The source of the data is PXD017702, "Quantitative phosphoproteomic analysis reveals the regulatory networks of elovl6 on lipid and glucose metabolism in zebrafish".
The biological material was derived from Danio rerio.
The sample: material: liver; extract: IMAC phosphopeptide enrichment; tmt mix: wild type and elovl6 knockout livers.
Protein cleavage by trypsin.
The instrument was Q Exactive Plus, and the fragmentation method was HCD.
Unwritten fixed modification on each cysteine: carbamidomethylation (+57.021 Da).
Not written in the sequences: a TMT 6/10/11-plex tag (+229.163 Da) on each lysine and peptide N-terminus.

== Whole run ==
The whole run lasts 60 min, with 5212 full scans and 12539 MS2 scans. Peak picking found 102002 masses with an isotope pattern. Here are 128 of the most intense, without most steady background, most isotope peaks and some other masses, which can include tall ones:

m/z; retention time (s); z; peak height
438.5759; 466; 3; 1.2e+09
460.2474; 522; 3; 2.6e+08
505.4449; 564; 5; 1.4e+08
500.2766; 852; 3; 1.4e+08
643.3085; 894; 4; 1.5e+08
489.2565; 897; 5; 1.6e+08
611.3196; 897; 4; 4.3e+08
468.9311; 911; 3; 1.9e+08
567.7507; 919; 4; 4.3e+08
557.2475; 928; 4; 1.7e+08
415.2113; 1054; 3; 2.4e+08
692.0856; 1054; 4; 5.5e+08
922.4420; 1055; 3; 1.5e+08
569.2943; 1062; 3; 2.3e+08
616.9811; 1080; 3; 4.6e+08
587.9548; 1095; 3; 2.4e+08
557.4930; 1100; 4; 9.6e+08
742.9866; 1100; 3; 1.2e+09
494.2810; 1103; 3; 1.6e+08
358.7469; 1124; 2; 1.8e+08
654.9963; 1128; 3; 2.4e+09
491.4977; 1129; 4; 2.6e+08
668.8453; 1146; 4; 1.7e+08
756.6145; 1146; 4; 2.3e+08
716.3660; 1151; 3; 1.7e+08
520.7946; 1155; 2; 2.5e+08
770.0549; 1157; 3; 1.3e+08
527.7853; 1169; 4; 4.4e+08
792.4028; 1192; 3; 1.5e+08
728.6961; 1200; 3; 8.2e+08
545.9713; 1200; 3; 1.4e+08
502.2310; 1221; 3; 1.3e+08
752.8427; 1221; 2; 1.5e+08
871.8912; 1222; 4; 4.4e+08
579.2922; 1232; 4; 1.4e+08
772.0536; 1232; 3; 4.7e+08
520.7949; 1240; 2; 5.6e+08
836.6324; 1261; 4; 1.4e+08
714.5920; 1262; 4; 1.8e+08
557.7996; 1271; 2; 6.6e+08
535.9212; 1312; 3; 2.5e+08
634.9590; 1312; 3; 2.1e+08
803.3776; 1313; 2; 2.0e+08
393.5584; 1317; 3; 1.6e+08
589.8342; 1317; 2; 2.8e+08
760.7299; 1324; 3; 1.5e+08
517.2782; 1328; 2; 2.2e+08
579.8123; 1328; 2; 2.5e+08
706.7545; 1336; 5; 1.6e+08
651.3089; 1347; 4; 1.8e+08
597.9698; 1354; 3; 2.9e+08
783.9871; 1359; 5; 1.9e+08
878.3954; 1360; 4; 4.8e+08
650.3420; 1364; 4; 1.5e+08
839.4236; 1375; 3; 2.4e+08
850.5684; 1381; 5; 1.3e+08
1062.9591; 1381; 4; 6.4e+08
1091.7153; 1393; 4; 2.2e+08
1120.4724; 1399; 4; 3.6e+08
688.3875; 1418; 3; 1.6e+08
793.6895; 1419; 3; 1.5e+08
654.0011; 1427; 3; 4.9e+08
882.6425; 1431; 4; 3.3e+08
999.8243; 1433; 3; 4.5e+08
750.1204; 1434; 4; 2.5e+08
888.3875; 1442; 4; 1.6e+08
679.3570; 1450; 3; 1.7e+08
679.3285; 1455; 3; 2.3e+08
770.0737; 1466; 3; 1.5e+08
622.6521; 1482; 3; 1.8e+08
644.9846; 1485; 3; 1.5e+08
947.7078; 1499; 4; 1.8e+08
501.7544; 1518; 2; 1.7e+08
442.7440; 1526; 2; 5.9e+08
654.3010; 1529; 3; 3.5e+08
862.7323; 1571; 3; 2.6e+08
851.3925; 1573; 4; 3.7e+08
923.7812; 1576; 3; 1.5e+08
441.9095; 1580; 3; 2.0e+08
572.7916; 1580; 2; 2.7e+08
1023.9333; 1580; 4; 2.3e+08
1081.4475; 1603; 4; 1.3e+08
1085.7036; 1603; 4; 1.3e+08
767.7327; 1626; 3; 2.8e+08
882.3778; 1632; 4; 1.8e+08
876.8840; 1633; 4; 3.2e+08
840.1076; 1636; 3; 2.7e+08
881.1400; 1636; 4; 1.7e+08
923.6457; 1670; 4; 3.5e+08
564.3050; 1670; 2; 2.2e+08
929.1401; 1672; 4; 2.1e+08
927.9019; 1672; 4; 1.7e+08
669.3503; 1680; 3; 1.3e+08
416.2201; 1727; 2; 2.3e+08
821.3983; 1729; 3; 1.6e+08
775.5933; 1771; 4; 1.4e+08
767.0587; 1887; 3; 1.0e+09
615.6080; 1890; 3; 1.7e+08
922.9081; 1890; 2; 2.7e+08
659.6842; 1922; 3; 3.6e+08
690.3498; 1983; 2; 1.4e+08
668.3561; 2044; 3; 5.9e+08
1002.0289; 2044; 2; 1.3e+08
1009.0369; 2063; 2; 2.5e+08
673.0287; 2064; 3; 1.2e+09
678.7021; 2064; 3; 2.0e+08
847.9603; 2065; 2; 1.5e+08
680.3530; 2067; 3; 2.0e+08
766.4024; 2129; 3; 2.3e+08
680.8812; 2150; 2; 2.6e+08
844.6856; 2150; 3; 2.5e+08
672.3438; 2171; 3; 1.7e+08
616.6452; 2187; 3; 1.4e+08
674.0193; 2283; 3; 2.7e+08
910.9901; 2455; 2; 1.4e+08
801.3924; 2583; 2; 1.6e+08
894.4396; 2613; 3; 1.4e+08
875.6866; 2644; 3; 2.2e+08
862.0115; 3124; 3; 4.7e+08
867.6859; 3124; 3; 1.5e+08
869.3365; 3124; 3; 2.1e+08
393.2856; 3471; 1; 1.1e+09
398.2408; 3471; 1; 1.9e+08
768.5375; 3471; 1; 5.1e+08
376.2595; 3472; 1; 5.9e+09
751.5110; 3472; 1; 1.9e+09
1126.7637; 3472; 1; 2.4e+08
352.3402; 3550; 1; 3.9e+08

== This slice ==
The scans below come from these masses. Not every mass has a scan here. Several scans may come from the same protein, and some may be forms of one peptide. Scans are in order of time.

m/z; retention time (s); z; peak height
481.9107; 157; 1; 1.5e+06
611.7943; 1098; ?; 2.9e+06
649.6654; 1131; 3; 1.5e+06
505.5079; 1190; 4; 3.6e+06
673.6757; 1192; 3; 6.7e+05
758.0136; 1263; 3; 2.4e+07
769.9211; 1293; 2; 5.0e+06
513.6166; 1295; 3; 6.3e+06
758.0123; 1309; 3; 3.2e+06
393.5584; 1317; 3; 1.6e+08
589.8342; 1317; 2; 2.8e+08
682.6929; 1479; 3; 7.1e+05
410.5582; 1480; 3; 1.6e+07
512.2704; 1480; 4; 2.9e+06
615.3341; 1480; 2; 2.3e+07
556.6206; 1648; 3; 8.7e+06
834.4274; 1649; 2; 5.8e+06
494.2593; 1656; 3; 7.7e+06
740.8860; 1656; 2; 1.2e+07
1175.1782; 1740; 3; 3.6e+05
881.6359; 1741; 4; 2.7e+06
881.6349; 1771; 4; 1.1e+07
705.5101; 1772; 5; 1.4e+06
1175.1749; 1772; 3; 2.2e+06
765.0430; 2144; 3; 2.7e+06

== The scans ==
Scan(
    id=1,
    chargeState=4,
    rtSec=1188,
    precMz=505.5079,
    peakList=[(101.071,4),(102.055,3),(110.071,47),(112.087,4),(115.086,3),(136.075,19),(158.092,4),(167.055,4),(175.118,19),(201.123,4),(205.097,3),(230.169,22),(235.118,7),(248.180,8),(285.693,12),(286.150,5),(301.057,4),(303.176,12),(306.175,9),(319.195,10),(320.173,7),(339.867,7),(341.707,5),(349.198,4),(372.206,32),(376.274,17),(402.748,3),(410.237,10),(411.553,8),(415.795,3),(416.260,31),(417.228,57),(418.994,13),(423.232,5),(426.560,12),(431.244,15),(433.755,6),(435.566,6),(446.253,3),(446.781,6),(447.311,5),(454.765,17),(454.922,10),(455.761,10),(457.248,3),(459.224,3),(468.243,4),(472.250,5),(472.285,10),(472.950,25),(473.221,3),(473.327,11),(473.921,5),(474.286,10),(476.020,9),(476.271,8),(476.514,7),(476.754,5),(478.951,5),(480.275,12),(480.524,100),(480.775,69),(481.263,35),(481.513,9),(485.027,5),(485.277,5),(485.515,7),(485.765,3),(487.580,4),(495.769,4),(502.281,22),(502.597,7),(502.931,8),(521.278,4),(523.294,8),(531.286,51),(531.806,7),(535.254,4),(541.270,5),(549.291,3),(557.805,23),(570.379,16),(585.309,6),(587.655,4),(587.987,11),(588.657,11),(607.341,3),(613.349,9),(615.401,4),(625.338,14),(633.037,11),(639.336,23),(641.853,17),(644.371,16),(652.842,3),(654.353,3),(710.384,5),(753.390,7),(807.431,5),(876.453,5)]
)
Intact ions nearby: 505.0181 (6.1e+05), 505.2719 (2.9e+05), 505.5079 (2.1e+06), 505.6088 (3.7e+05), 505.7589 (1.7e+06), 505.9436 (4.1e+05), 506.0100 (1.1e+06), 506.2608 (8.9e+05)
Peak assignments: 175.118 [y1 +R], 303.176 [y2 +Q], 416.260 [y3 +L], 531.286 [y4 +D], 644.371 [y5 +I], 807.431 [y6 +Y], 431.244 [b2 +SN], 502.281 [b3 +A], 639.336 [b4 +H], 320.173 [b4 2+], 454.765 [b6 2+ +IR], 523.294 [b7 2+ +H], 349.198 [b7 3+], 535.254 [b11 3+], 158.092 [y1-NH3], 286.150 [y2-NH3], 876.453 [y7-H3PO4], 585.309 [y9-H3PO4 2+], 641.853 [y10-H3PO4 2+], 710.384 [y11-H3PO4 2+], 446.253 [b6-NH3 2+], 557.805 [b8-H3PO4 2+], 753.390 [b11-H3PO4 2+], 474.286 [a3], 101.071 [imm(Q)], 110.071 [imm(H)], 112.087 [imm(R-NH3)], 136.075 [imm(Y)], 230.169 [tag ion]
Peptide: SNAHIRHS[Phospho]YIDLQR [secure]

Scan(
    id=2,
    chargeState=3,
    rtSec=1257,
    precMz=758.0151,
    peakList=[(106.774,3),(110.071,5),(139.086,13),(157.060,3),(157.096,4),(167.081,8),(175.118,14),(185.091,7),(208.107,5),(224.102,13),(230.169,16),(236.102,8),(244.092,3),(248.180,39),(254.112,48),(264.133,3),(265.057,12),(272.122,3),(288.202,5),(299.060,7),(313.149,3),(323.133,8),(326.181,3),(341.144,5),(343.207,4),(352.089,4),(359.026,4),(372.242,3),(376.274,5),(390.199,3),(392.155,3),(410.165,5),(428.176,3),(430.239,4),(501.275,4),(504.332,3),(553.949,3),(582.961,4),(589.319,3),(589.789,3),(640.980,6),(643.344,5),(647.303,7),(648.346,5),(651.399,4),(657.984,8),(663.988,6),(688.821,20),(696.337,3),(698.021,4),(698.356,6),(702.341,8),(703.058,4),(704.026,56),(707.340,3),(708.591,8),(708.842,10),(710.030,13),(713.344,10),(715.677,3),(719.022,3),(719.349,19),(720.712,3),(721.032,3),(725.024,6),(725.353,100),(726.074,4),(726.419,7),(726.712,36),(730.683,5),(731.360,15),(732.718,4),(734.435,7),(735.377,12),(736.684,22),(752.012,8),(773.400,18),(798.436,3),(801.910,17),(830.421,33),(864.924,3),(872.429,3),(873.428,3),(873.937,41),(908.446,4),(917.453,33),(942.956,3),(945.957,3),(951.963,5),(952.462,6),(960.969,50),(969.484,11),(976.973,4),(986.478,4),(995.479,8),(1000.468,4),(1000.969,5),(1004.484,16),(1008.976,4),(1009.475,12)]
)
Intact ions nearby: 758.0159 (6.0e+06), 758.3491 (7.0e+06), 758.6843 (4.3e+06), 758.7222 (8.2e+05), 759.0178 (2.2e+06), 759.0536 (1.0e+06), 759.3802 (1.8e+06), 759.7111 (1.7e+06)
Peak assignments: 175.118 [y1 +R], 343.207 [y3 +PA], 430.239 [y4 +S], 501.275 [y5 +A], 648.346 [y6 +F], 735.377 [y7 +S], 872.429 [y8 +H], 969.484 [y9 +P], 326.181 [y3-NH3], 952.462 [y9-NH3], 1000.468 [b19-H3PO4 2+], 725.353 [p-H3PO4 3+], 752.012 [p-H2O 3+], 110.071 [imm(H)], 230.169 [tag ion], 873.428 [y8 isotope], 1000.969 [b19-H3PO4 2+ isotope]
Peptide: SPSSSSGGPYS[Phospho]PHSFASPAR [outside chance]; alternatively SPS[Phospho]SSSGGPYSPHSFASPAR [outside chance]; alternatively S[Phospho]PSSSSGGPYSPHSFASPAR [outside chance]; alternatively SPSSS[Phospho]SGGPYSPHSFASPAR [outside chance]

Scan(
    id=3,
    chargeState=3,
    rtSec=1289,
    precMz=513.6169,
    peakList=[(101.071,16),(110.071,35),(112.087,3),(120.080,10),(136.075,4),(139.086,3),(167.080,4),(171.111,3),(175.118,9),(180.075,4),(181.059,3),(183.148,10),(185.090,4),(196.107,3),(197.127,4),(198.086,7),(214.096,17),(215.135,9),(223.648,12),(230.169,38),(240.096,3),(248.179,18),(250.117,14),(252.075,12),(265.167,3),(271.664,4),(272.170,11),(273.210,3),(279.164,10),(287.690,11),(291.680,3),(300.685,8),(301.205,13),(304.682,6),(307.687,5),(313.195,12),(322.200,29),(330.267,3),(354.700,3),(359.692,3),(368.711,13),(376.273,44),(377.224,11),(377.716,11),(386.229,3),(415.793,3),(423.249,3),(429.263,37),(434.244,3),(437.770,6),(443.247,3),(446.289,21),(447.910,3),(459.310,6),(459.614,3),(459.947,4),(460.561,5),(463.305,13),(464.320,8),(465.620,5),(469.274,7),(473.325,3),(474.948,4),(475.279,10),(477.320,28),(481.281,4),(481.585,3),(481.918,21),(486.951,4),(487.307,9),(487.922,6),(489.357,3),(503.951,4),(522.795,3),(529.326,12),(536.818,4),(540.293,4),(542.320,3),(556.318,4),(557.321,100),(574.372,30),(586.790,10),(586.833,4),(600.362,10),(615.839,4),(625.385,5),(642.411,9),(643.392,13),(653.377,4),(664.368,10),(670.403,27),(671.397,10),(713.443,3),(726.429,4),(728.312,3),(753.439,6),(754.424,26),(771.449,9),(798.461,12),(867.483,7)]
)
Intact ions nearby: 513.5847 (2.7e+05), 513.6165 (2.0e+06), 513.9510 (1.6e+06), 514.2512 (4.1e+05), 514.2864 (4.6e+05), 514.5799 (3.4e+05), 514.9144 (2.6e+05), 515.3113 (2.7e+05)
Peak assignments: 376.273 [y1 +K], 477.320 [y2 +T], 574.372 [y3 +P], 287.690 [y3 2+], 301.205 [b1 +A], 429.263 [b2 +Q], 557.321 [b3 +Q], 670.403 [b4 +I], 798.461 [b5 +Q], 459.310 [y2-H2O], 643.392 [y4-H3PO4], 322.200 [y4-H3PO4 2+], 771.449 [y5-H3PO4], 386.229 [y5-H3PO4 2+], 540.293 [b3-NH3], 653.377 [b4-NH3], 867.483 [b6-H3PO4], 273.210 [a1], 529.326 [a3], 642.411 [a4], 101.071 [imm(Q)], 230.169 [tag ion]
Peptide: AQQIQS[Phospho]PTK [secure]

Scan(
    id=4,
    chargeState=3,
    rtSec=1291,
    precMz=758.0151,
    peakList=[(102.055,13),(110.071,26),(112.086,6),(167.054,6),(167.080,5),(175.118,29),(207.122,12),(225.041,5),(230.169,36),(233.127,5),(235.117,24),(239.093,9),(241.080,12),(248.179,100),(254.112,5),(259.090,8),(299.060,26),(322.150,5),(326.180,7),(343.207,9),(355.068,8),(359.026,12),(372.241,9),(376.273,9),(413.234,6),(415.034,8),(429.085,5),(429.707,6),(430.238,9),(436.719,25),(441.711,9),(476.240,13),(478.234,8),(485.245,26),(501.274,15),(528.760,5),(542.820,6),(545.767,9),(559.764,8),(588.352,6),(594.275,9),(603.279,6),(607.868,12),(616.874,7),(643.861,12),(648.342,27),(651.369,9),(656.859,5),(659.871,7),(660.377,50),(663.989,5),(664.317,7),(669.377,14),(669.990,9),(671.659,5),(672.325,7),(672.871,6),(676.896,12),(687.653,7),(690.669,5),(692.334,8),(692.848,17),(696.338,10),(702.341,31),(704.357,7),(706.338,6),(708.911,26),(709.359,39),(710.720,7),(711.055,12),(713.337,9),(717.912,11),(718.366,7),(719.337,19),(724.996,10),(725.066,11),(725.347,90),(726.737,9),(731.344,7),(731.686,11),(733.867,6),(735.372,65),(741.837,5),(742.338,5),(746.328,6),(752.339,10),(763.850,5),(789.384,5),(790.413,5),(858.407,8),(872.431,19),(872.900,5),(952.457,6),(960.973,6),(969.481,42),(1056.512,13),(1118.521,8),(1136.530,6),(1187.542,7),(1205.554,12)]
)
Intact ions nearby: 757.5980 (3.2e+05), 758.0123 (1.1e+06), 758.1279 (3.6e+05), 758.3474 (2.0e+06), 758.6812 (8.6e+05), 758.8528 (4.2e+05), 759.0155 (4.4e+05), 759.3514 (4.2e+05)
Peak assignments: 175.118 [y1 +R], 343.207 [y3 +PA], 430.238 [y4 +S], 501.274 [y5 +A], 648.342 [y6 +F], 735.372 [y7 +S], 872.431 [y8 +H], 436.719 [y8 2+], 969.481 [y9 +P], 485.245 [y9 2+], 1056.512 [y10 +S], 528.760 [y10 2+], 326.180 [y3-NH3], 952.457 [y9-NH3], 476.240 [y9-H2O 2+], 858.407 [b8-H3PO4], 1118.521 [b10-H3PO4], 1205.554 [b11-H3PO4], 763.850 [b14-H3PO4 2+], 872.900 [b16-H3PO4 2+], 725.347 [p-H3PO4 3+], 322.150 [int(SPH)], 110.071 [imm(H)], 112.086 [imm(R-NH3)], 230.169 [tag ion]
Peptide: S[Phospho]PSSSSGGPYSPHSFASPAR [favoured]; alternatively SPS[Phospho]SSSGGPYSPHSFASPAR [outside chance]; alternatively SPSS[Phospho]SSGGPYSPHSFASPAR [outside chance]; alternatively SPSSS[Phospho]SGGPYSPHSFASPAR [outside chance]

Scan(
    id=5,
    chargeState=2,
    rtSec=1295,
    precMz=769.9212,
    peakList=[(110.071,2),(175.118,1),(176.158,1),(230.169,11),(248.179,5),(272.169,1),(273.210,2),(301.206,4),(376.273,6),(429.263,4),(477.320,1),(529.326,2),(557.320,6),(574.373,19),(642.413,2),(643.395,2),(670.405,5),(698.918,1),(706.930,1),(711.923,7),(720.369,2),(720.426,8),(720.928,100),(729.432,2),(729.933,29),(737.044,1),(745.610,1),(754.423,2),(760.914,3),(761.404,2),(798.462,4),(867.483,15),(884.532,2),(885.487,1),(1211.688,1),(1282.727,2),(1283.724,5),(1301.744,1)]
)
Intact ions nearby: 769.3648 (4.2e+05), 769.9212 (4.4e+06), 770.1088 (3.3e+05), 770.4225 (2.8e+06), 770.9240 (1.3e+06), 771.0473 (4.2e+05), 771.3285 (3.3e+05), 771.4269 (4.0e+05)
Same neutral mass as scan 3, at another charge and at about the same time. Recurring here: that scan's b1, b2, b3, b4, b5, y1, y2 and y3.
Peak assignments: 376.273 [y1 +K], 477.320 [y2 +T], 574.373 [y3 +P], 301.206 [b1 +A], 429.263 [b2 +Q], 557.320 [b3 +Q], 670.405 [b4 +I], 798.462 [b5 +Q], 643.395 [y4-H3PO4], 884.532 [y6-H3PO4], 867.483 [b6-H3PO4], 273.210 [a1], 529.326 [a3], 642.413 [a4], 720.928 [p-H3PO4 2+], 760.914 [p-H2O 2+], 761.404 [p-NH3 2+], 230.169 [tag ion]
Peptide: AQQIQS[Phospho]PTK [secure]

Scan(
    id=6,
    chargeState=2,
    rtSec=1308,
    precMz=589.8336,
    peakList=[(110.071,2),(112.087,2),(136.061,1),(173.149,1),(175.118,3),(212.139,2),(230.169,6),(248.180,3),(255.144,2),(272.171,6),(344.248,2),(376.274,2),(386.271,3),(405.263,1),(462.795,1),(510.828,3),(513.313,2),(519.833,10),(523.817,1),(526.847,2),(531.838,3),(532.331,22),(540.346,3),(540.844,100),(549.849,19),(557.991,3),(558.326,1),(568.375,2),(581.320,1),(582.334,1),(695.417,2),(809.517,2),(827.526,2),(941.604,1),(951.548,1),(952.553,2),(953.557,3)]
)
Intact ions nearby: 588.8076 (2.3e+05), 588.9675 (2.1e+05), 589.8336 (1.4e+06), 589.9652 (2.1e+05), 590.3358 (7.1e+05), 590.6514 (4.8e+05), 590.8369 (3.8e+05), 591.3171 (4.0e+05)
Peak assignments: 175.118 [y1 +R], 272.171 [y2 +P], 513.313 [y4 +IQ], 386.271 [b1 +R], 255.144 [y2-NH3], 582.334 [y5-H3PO4], 695.417 [y6-H3PO4], 568.375 [b3-H3PO4], 809.517 [b5-H3PO4], 405.263 [b5-H3PO4 2+], 540.844 [p-H3PO4 2+], 581.320 [p-NH3 2+], 112.087 [imm(R-NH3)], 230.169 [tag ion]
Peptide: RLS[Phospho]IQPR [probable]; alternatively RLS[Phospho]AIGPR [outside chance]

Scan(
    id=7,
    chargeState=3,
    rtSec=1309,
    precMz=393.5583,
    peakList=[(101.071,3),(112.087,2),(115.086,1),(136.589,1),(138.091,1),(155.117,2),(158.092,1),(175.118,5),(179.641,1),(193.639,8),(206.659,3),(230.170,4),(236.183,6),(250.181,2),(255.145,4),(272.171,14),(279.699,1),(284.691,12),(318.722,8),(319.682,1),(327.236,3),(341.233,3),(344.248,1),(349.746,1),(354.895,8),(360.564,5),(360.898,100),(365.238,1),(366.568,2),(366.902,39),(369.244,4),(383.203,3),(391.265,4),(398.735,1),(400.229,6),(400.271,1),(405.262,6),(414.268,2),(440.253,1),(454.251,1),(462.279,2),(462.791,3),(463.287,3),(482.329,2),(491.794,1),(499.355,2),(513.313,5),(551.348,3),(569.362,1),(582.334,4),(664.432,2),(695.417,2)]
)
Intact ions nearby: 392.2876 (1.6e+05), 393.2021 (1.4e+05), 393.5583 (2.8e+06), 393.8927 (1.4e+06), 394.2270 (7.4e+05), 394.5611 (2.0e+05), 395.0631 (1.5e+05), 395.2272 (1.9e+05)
Same neutral mass as scan 6, in a different charge state and at about the same time. The peaks in common include that scan's y1, y2 and y4.
Peak assignments: 175.118 [y1 +R], 272.171 [y2 +P], 136.589 [y2 2+], 400.229 [y3 +Q], 513.313 [y4 +I], 193.639 [b1 2+ +R], 499.355 [b2 +L], 250.181 [b2 2+], 454.251 [b5 2+ +S[Phospho]IQ], 158.092 [y1-NH3], 255.145 [y2-NH3], 383.203 [y3-NH3], 582.334 [y5-H3PO4], 695.417 [y6-H3PO4], 482.329 [b2-NH3], 284.691 [b3-H3PO4 2+], 341.233 [b4-H3PO4 2+], 405.262 [b5-H3PO4 2+], 360.898 [p-H3PO4 3+], 101.071 [imm(Q)], 112.087 [imm(R-NH3)], 230.170 [tag ion]
Peptide: RLS[Phospho]IQPR [secure]

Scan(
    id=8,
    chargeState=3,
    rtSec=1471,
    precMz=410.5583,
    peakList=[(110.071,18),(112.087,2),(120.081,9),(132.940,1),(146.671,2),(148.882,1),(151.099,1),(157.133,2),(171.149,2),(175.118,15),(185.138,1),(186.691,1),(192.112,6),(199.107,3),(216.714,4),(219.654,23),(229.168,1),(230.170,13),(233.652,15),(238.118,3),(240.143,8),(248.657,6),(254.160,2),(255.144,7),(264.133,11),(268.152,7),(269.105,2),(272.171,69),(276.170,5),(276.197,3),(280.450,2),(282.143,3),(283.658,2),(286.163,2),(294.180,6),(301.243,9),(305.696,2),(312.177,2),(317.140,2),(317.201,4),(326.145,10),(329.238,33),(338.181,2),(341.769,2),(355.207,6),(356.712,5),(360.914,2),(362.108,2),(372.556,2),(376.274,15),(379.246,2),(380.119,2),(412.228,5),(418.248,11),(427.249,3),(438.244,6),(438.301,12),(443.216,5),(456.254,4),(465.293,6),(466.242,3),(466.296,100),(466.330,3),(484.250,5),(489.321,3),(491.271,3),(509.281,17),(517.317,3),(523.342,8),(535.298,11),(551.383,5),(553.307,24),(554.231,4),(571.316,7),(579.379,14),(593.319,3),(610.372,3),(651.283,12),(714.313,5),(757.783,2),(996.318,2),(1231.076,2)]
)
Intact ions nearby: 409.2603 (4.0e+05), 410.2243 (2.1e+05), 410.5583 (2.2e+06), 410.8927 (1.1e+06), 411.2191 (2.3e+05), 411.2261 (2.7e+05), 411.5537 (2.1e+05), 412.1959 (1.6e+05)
Peak assignments: 175.118 [y1 +R], 272.171 [y2 +P], 554.231 [y4 +TT[Phospho]], 651.283 [y5 +P], 326.145 [y5 2+], 329.238 [b1 +V], 466.296 [b2 +H], 233.652 [b2 2+], 579.379 [b3 +I], 254.160 [y2-H2O], 255.144 [y2-NH3], 355.207 [y3-H3PO4], 456.254 [y4-H3PO4], 269.105 [y4-NH3 2+], 553.307 [y5-H3PO4], 317.140 [y5-H2O 2+], 301.243 [a1], 438.301 [a2], 551.383 [a3], 199.107 [int(PT)], 362.108 [int(PTT[Phospho]-H2O)], 380.119 [int(PTT[Phospho])], 110.071 [imm(H)], 112.087 [imm(R-NH3)], 230.170 [tag ion]
Peptide: VHIPTT[Phospho]PR [secure]

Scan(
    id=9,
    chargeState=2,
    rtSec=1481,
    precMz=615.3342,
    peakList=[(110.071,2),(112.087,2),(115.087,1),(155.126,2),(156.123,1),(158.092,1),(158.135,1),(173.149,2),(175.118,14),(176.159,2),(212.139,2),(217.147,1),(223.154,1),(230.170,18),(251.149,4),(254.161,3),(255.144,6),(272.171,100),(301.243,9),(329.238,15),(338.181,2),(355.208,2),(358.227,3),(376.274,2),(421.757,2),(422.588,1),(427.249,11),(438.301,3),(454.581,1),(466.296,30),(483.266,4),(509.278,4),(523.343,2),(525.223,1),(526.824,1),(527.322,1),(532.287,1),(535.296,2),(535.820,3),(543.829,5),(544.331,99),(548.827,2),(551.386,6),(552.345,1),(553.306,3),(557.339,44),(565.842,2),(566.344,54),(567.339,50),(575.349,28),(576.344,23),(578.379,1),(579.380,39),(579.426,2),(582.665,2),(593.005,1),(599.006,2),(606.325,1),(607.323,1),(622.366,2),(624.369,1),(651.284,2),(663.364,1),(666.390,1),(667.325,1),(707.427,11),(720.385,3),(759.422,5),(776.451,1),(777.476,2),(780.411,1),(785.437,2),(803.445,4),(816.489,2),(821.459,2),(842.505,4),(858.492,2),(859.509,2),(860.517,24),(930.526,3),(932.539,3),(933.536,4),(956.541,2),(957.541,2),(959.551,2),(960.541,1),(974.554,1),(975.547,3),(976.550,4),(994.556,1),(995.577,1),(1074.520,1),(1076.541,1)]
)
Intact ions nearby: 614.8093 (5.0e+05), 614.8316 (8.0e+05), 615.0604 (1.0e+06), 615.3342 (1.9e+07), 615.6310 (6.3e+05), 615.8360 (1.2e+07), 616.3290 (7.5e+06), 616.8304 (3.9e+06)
The same neutral mass as scan 8, at another charge and at about the same time. Shared peaks include that scan's b1, b2, b3, y1, y2 and y5.
Peak assignments: 175.118 [y1 +R], 272.171 [y2 +P], 651.284 [y5 +PTT[Phospho]], 329.238 [b1 +V], 466.296 [b2 +H], 579.380 [b3 +I], 777.476 [b5 +PT], 158.092 [y1-NH3], 254.161 [y2-H2O], 255.144 [y2-NH3], 355.208 [y3-H3PO4], 553.306 [y5-H3PO4], 666.390 [y6-H3PO4], 803.445 [y7-H3PO4], 860.517 [b6-H3PO4], 301.243 [a1], 438.301 [a2], 551.386 [a3], 566.344 [p-H3PO4 2+], 606.325 [p-H2O 2+], 223.154 [int(HI-CO)], 251.149 [int(HI)], 110.071 [imm(H)], 112.087 [imm(R-NH3)], 230.170 [tag ion]
Peptide: VHIPTT[Phospho]PR [secure]

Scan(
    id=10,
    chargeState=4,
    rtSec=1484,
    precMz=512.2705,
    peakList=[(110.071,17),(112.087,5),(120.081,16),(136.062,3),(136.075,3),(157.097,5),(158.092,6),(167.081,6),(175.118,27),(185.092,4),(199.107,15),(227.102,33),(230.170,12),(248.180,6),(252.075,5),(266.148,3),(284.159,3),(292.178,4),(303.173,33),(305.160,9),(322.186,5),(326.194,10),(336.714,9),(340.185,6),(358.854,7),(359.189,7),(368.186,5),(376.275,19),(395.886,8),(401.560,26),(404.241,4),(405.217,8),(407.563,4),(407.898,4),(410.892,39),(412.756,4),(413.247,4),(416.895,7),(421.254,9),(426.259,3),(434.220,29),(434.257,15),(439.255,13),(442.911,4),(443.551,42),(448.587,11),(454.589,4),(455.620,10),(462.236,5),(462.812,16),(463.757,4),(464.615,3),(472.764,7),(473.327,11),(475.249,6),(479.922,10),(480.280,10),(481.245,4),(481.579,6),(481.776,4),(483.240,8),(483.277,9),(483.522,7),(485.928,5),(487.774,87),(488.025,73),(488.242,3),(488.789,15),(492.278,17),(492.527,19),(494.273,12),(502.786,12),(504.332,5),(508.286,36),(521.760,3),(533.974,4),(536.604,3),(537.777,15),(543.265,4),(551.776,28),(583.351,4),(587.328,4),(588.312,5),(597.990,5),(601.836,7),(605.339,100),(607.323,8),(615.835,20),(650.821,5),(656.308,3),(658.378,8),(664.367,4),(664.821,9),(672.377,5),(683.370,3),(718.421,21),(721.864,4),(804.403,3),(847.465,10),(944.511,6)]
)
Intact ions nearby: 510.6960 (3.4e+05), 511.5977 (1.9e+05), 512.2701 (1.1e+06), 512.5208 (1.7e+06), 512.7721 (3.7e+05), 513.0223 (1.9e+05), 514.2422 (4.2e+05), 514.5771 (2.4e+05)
Peak assignments: 175.118 [y1 +R], 322.186 [y2 +F], 421.254 [y3 +V], 508.286 [y4 +S], 605.339 [y5 +P], 303.173 [y5 2+], 718.421 [y6 +L], 847.465 [y7 +E], 944.511 [y8 +P], 472.764 [y8 2+], 683.370 [y11 2+ +QRH], 551.776 [b6 2+], 368.186 [b6 3+], 664.821 [b8 2+ +PE], 443.551 [b8 3+], 481.245 [b9 3+ +L], 158.092 [y1-NH3], 305.160 [y2-NH3], 587.328 [y5-H2O], 588.312 [y5-NH3], 463.757 [y8-H2O 2+], 583.351 [b3-H3PO4], 292.178 [b3-H3PO4 2+], 434.257 [b5-H3PO4 2+], 502.786 [b6-H3PO4 2+], 543.265 [b6-NH3 2+], 615.835 [b8-H3PO4 2+], 656.308 [b8-NH3 2+], 672.377 [b9-H3PO4 2+], 804.403 [b11-H2O 2+], 487.774 [p-H3PO4 4+], 157.097 [int(PS-CO)], 167.081 [int(PS-H2O)], 185.092 [int(PS)], 199.107 [int(PE-CO)], 227.102 [int(PE)], 266.148 [int(PSV-H2O)], 284.159 [int(PSV)], 340.185 [int(PEL)], 110.071 [imm(H)], 112.087 [imm(R-NH3)], 120.081 [imm(F)], 230.170 [tag ion], 481.579 [b9 3+ isotope], 488.025 [p-H3PO4 4+ isotope]
Peptide: RQS[Phospho]QRHPELPSVFR [secure]

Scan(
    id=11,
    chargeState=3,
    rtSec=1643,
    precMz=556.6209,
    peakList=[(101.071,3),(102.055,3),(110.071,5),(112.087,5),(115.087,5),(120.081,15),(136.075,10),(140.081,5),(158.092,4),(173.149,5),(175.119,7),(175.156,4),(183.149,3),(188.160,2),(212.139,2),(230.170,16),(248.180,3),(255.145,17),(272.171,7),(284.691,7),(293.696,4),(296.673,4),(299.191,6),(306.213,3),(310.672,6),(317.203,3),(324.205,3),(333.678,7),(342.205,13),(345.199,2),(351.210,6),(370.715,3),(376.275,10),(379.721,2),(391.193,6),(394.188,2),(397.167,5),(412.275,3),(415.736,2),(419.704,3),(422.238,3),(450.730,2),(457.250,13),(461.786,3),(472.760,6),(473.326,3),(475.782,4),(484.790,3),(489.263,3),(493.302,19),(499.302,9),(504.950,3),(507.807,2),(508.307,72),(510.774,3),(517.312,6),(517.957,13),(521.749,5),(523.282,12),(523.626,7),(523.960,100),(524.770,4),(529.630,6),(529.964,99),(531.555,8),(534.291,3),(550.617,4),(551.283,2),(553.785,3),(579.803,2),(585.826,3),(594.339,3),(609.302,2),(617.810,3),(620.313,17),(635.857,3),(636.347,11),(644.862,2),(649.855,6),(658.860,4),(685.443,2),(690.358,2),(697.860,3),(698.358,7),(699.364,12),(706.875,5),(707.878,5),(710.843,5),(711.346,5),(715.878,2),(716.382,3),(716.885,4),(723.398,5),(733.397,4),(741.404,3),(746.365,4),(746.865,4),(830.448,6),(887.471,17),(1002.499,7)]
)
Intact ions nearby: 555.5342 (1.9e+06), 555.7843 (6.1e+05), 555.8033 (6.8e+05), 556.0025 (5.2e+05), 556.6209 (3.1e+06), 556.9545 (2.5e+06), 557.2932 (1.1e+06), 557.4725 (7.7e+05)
Peak assignments: 175.119 [y1 +R], 272.171 [y2 +P], 457.250 [y4 +GQ], 620.313 [y5 +Y], 733.397 [y6 +L], 830.448 [y7 +P], 887.471 [y8 +G], 1002.499 [y9 +D], 579.803 [y10 2+ +R], 636.347 [y11 2+ +L], 397.167 [b1 +S[Phospho]], 333.678 [b3 2+ +LR], 391.193 [b4 2+ +D], 419.704 [b5 2+ +G], 524.770 [b7 2+ +PL], 158.092 [y1-NH3], 255.145 [y2-NH3], 412.275 [b2-H3PO4], 284.691 [b3-H3PO4 2+], 342.205 [b4-H3PO4 2+], 370.715 [b5-H3PO4 2+], 475.782 [b7-H3PO4 2+], 585.826 [b9-H3PO4 2+], 649.855 [b10-H3PO4 2+], 523.960 [p-H3PO4 3+], 550.617 [p-H2O 3+], 101.071 [imm(Q)], 112.087 [imm(R-NH3)], 136.075 [imm(Y)], 230.170 [tag ion]
Peptide: S[Phospho]LRDGPLYGQPR [secure]

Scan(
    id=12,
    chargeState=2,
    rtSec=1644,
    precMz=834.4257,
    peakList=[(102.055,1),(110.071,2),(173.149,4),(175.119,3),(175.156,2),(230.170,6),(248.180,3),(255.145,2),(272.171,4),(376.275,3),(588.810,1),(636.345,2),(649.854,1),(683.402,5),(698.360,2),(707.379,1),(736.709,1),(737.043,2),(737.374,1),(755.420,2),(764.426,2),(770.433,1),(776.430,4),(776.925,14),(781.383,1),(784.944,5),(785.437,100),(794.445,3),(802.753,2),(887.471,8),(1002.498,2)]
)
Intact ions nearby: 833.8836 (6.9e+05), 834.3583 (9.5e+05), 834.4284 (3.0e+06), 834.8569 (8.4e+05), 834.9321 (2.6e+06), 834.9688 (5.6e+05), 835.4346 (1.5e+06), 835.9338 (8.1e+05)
The same neutral mass as scan 11, in a different charge state and at about the same time. The peaks in common include scan 11's y1, y2, y8, y9 and y11 2+.
Peak assignments: 175.119 [y1 +R], 272.171 [y2 +P], 887.471 [y8], 1002.498 [y9 +D], 636.345 [y11 2+ +LR], 781.383 [b4], 255.145 [y2-NH3], 683.402 [b4-H3PO4], 649.854 [b10-H3PO4 2+], 785.437 [p-H3PO4 2+], 230.170 [tag ion]
Peptide: S[Phospho]LRDGPLYGQPR [probable]

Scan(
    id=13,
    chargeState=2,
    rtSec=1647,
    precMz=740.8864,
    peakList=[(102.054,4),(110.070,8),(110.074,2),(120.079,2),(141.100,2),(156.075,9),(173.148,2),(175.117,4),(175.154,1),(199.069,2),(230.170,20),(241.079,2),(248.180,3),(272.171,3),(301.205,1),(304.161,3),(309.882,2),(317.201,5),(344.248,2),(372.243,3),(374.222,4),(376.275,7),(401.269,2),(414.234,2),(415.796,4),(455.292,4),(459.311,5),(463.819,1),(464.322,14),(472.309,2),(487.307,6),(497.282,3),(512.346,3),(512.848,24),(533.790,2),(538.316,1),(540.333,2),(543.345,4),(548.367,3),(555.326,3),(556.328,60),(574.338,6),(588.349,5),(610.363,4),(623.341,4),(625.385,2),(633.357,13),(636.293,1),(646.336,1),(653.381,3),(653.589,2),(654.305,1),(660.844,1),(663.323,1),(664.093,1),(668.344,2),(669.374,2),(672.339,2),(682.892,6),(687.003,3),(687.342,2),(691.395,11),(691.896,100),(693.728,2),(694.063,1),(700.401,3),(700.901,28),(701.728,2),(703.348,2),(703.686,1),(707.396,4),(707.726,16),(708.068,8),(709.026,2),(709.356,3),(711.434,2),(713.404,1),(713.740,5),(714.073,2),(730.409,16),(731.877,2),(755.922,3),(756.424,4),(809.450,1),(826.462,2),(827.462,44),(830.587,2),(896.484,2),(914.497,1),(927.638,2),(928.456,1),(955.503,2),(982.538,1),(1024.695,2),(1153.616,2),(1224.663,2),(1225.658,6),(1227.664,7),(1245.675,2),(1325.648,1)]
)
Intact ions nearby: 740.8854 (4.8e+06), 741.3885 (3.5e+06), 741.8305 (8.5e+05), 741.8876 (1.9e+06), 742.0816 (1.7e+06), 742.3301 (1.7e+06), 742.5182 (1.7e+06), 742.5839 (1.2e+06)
Peak assignments: 376.275 [y1 +K], 633.357 [y3 +PC], 730.409 [y4 +P], 827.462 [y5 +P], 414.234 [y5 2+], 317.201 [b1 +S], 374.222 [b2 +G], 487.307 [b3 +L], 654.305 [b4 +S[Phospho]], 896.484 [y6-H3PO4], 556.328 [b4-H3PO4], 636.293 [b4-H2O], 653.381 [b5-H3PO4], 459.311 [a3], 691.896 [p-H3PO4 2+], 731.877 [p-H2O 2+], 230.170 [tag ion]
Peptide: SGLS[Phospho]PPPCK [secure]

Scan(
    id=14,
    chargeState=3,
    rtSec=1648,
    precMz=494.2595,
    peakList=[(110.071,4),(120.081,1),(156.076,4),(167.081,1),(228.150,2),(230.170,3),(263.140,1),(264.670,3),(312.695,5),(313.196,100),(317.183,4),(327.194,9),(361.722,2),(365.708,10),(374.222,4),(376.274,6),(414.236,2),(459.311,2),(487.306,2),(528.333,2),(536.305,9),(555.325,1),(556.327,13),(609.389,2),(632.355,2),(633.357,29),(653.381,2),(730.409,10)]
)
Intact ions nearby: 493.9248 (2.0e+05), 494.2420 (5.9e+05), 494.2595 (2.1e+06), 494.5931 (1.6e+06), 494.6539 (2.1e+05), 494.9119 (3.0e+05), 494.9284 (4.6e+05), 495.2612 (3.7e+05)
Same neutral mass as scan 13, at another charge and at about the same time. The peaks in common include scan 13's b2, b3, y1, y3, y4 and y5 2+.
Peak assignments: 376.274 [y1 +K], 536.305 [y2 +C], 633.357 [y3 +P], 317.183 [y3 2+], 730.409 [y4 +P], 365.708 [y4 2+], 414.236 [y5 2+ +P], 374.222 [b2 +SG], 487.306 [b3 +L], 556.327 [b4-H3PO4], 653.381 [b5-H3PO4], 459.311 [a3], 230.170 [tag ion]
Peptide: SGLS[Phospho]PPPCK [secure]

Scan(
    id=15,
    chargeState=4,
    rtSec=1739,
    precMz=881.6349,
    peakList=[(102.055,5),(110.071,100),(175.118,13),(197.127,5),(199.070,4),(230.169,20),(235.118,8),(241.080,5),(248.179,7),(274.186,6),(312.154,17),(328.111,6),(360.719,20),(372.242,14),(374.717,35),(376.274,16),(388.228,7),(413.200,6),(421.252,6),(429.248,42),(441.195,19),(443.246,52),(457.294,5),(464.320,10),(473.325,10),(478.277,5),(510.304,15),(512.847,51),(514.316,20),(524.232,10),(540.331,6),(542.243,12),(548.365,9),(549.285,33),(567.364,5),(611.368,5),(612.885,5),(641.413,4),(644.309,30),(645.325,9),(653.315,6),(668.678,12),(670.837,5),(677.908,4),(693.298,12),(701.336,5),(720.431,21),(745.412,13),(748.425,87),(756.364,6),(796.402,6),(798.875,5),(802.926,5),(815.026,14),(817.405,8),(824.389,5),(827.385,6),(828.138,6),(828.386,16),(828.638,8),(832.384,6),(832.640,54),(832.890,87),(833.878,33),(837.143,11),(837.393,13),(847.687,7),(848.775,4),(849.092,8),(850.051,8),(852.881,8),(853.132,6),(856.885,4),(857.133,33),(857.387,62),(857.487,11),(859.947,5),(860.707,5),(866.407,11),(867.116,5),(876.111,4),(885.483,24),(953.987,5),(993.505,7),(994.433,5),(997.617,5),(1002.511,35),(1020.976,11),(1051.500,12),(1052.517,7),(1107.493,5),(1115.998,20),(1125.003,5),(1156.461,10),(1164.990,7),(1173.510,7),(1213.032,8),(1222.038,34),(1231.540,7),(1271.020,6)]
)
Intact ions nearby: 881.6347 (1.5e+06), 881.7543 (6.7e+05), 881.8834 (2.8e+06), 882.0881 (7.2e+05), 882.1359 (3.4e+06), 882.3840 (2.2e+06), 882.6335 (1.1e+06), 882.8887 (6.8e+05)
Peak assignments: 175.118 [y1 +R], 274.186 [y2 +V], 388.228 [y3 +N], 645.325 [y5 +QE], 457.294 [b3 +GGL], 514.316 [b4 +G], 611.368 [b5 +P], 748.425 [b6 +H], 374.717 [b6 2+], 885.483 [b7 +H], 443.246 [b7 2+], 549.285 [b9 2+ +PN[Deamidated]], 670.837 [b11 2+ +GW], 756.364 [b13 2+ +GN], 653.315 [y11-H3PO4 2+], 693.298 [y11-H2O 2+], 994.433 [b17-H2O 2+], 720.431 [a6], 857.487 [a7], 856.885 [p-H3PO4 4+], 102.055 [imm(E)], 110.071 [imm(H)], 230.169 [tag ion], 857.133 [p-H3PO4 4+ isotope], 857.387 [p-H3PO4 4+ 2nd isotope]
Peptide: GGLGPHHPN[Deamidated]GWGNY[Phospho]GPPNGS[Phospho]RYQSQENVR picked at isotope +1 [probable]

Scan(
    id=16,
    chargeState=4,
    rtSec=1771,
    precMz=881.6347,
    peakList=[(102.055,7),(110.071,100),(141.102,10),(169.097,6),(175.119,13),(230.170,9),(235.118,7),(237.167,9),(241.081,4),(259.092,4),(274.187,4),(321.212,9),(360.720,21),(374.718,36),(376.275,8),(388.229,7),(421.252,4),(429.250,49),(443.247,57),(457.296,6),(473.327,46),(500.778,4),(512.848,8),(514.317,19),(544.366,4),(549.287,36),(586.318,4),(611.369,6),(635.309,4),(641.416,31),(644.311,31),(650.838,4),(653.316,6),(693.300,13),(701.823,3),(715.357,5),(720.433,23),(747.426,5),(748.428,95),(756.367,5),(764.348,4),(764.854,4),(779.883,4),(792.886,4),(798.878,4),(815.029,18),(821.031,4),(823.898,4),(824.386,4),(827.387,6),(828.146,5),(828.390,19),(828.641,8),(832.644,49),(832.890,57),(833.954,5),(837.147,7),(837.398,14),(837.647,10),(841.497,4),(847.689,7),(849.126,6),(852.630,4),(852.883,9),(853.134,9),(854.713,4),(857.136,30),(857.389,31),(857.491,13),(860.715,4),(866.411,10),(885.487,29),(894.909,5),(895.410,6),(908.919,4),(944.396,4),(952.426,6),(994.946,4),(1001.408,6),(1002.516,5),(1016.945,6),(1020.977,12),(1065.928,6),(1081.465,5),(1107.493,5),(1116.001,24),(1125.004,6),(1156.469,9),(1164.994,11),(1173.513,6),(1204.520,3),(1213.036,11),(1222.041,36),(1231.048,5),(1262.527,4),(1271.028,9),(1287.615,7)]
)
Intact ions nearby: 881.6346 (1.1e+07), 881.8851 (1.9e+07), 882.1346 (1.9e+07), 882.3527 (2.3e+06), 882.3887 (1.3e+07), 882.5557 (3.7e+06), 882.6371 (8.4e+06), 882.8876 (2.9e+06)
Peak assignments: 175.119 [y1 +R], 274.187 [y2 +V], 388.229 [y3 +N], 457.296 [b3 +GGL], 514.317 [b4 +G], 611.369 [b5 +P], 748.428 [b6 +H], 374.718 [b6 2+], 885.487 [b7 +H], 443.247 [b7 2+], 549.287 [b9 2+ +PN[Deamidated]], 756.367 [b13 2+], 866.411 [b15 2+ +YG], 693.300 [y11-H3PO4 2+], 720.433 [a6], 857.491 [a7], 102.055 [imm(E)], 110.071 [imm(H)], 230.170 [tag ion]
Peptide: GGLGPHHPN[Deamidated]GWGNYGPPNGS[Phospho]RY[Phospho]QSQENVR picked at isotope +1 [probable]

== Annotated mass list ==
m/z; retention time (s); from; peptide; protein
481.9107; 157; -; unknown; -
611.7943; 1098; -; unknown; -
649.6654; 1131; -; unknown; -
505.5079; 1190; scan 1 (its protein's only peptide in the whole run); SNAHIRHS[Phospho]YIDLQR; fam171a1 (rests on one peptide)
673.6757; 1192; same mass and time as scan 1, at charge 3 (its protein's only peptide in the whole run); SNAHIRHS[Phospho]YIDLQR; fam171a1 (rests on one peptide)
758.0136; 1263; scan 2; SPSSSSGGPYS[Phospho]PHSFASPAR (only a guess); plekha6, if the peptide is right
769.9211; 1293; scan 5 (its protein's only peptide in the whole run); AQQIQS[Phospho]PTK; aptx (rests on one peptide)
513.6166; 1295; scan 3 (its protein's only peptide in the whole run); AQQIQS[Phospho]PTK; aptx (rests on one peptide)
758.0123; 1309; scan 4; S[Phospho]PSSSSGGPYSPHSFASPAR (site uncertain); plekha6
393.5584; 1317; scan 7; RLS[Phospho]IQPR; plekha6
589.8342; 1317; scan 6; RLS[Phospho]IQPR; plekha6
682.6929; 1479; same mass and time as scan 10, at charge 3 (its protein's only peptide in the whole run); RQS[Phospho]QRHPELPSVFR; bloc1s4 (rests on one peptide)
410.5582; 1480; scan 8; VHIPTT[Phospho]PR; plekha6
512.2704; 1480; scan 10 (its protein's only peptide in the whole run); RQS[Phospho]QRHPELPSVFR; bloc1s4 (rests on one peptide)
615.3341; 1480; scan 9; VHIPTT[Phospho]PR; plekha6
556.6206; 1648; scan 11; S[Phospho]LRDGPLYGQPR; plekha6
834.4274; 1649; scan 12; S[Phospho]LRDGPLYGQPR; plekha6
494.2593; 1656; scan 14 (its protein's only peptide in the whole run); SGLS[Phospho]PPPCK; esrp2 (rests on one peptide)
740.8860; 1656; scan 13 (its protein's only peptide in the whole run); SGLS[Phospho]PPPCK; esrp2 (rests on one peptide)
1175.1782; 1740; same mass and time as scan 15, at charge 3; GGLGPHHPN[Deamidated]GWGNY[Phospho]GPPNGS[Phospho]RYQSQENVR picked at isotope +1; plekha6
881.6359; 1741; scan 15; GGLGPHHPN[Deamidated]GWGNY[Phospho]GPPNGS[Phospho]RYQSQENVR picked at isotope +1; plekha6
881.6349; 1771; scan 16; GGLGPHHPN[Deamidated]GWGNYGPPNGS[Phospho]RY[Phospho]QSQENVR picked at isotope +1; plekha6
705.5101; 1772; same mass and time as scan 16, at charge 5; GGLGPHHPN[Deamidated]GWGNYGPPNGS[Phospho]RY[Phospho]QSQENVR picked at isotope +1; plekha6
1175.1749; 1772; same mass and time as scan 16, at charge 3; GGLGPHHPN[Deamidated]GWGNYGPPNGS[Phospho]RY[Phospho]QSQENVR picked at isotope +1; plekha6
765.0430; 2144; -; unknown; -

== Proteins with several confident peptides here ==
- Scans 4, 6, 7, 8, 9, 11, 12, 15 and 16: 5 peptides of Pleckstrin homology domain-containing family A member 6 isoform X12 (plekha6, A0AC58GST4). These scans cover residues 236-243, 314-342, 457-468, 494-500 and 507-526 of its 1116 residues. Scan 2 may belong here too.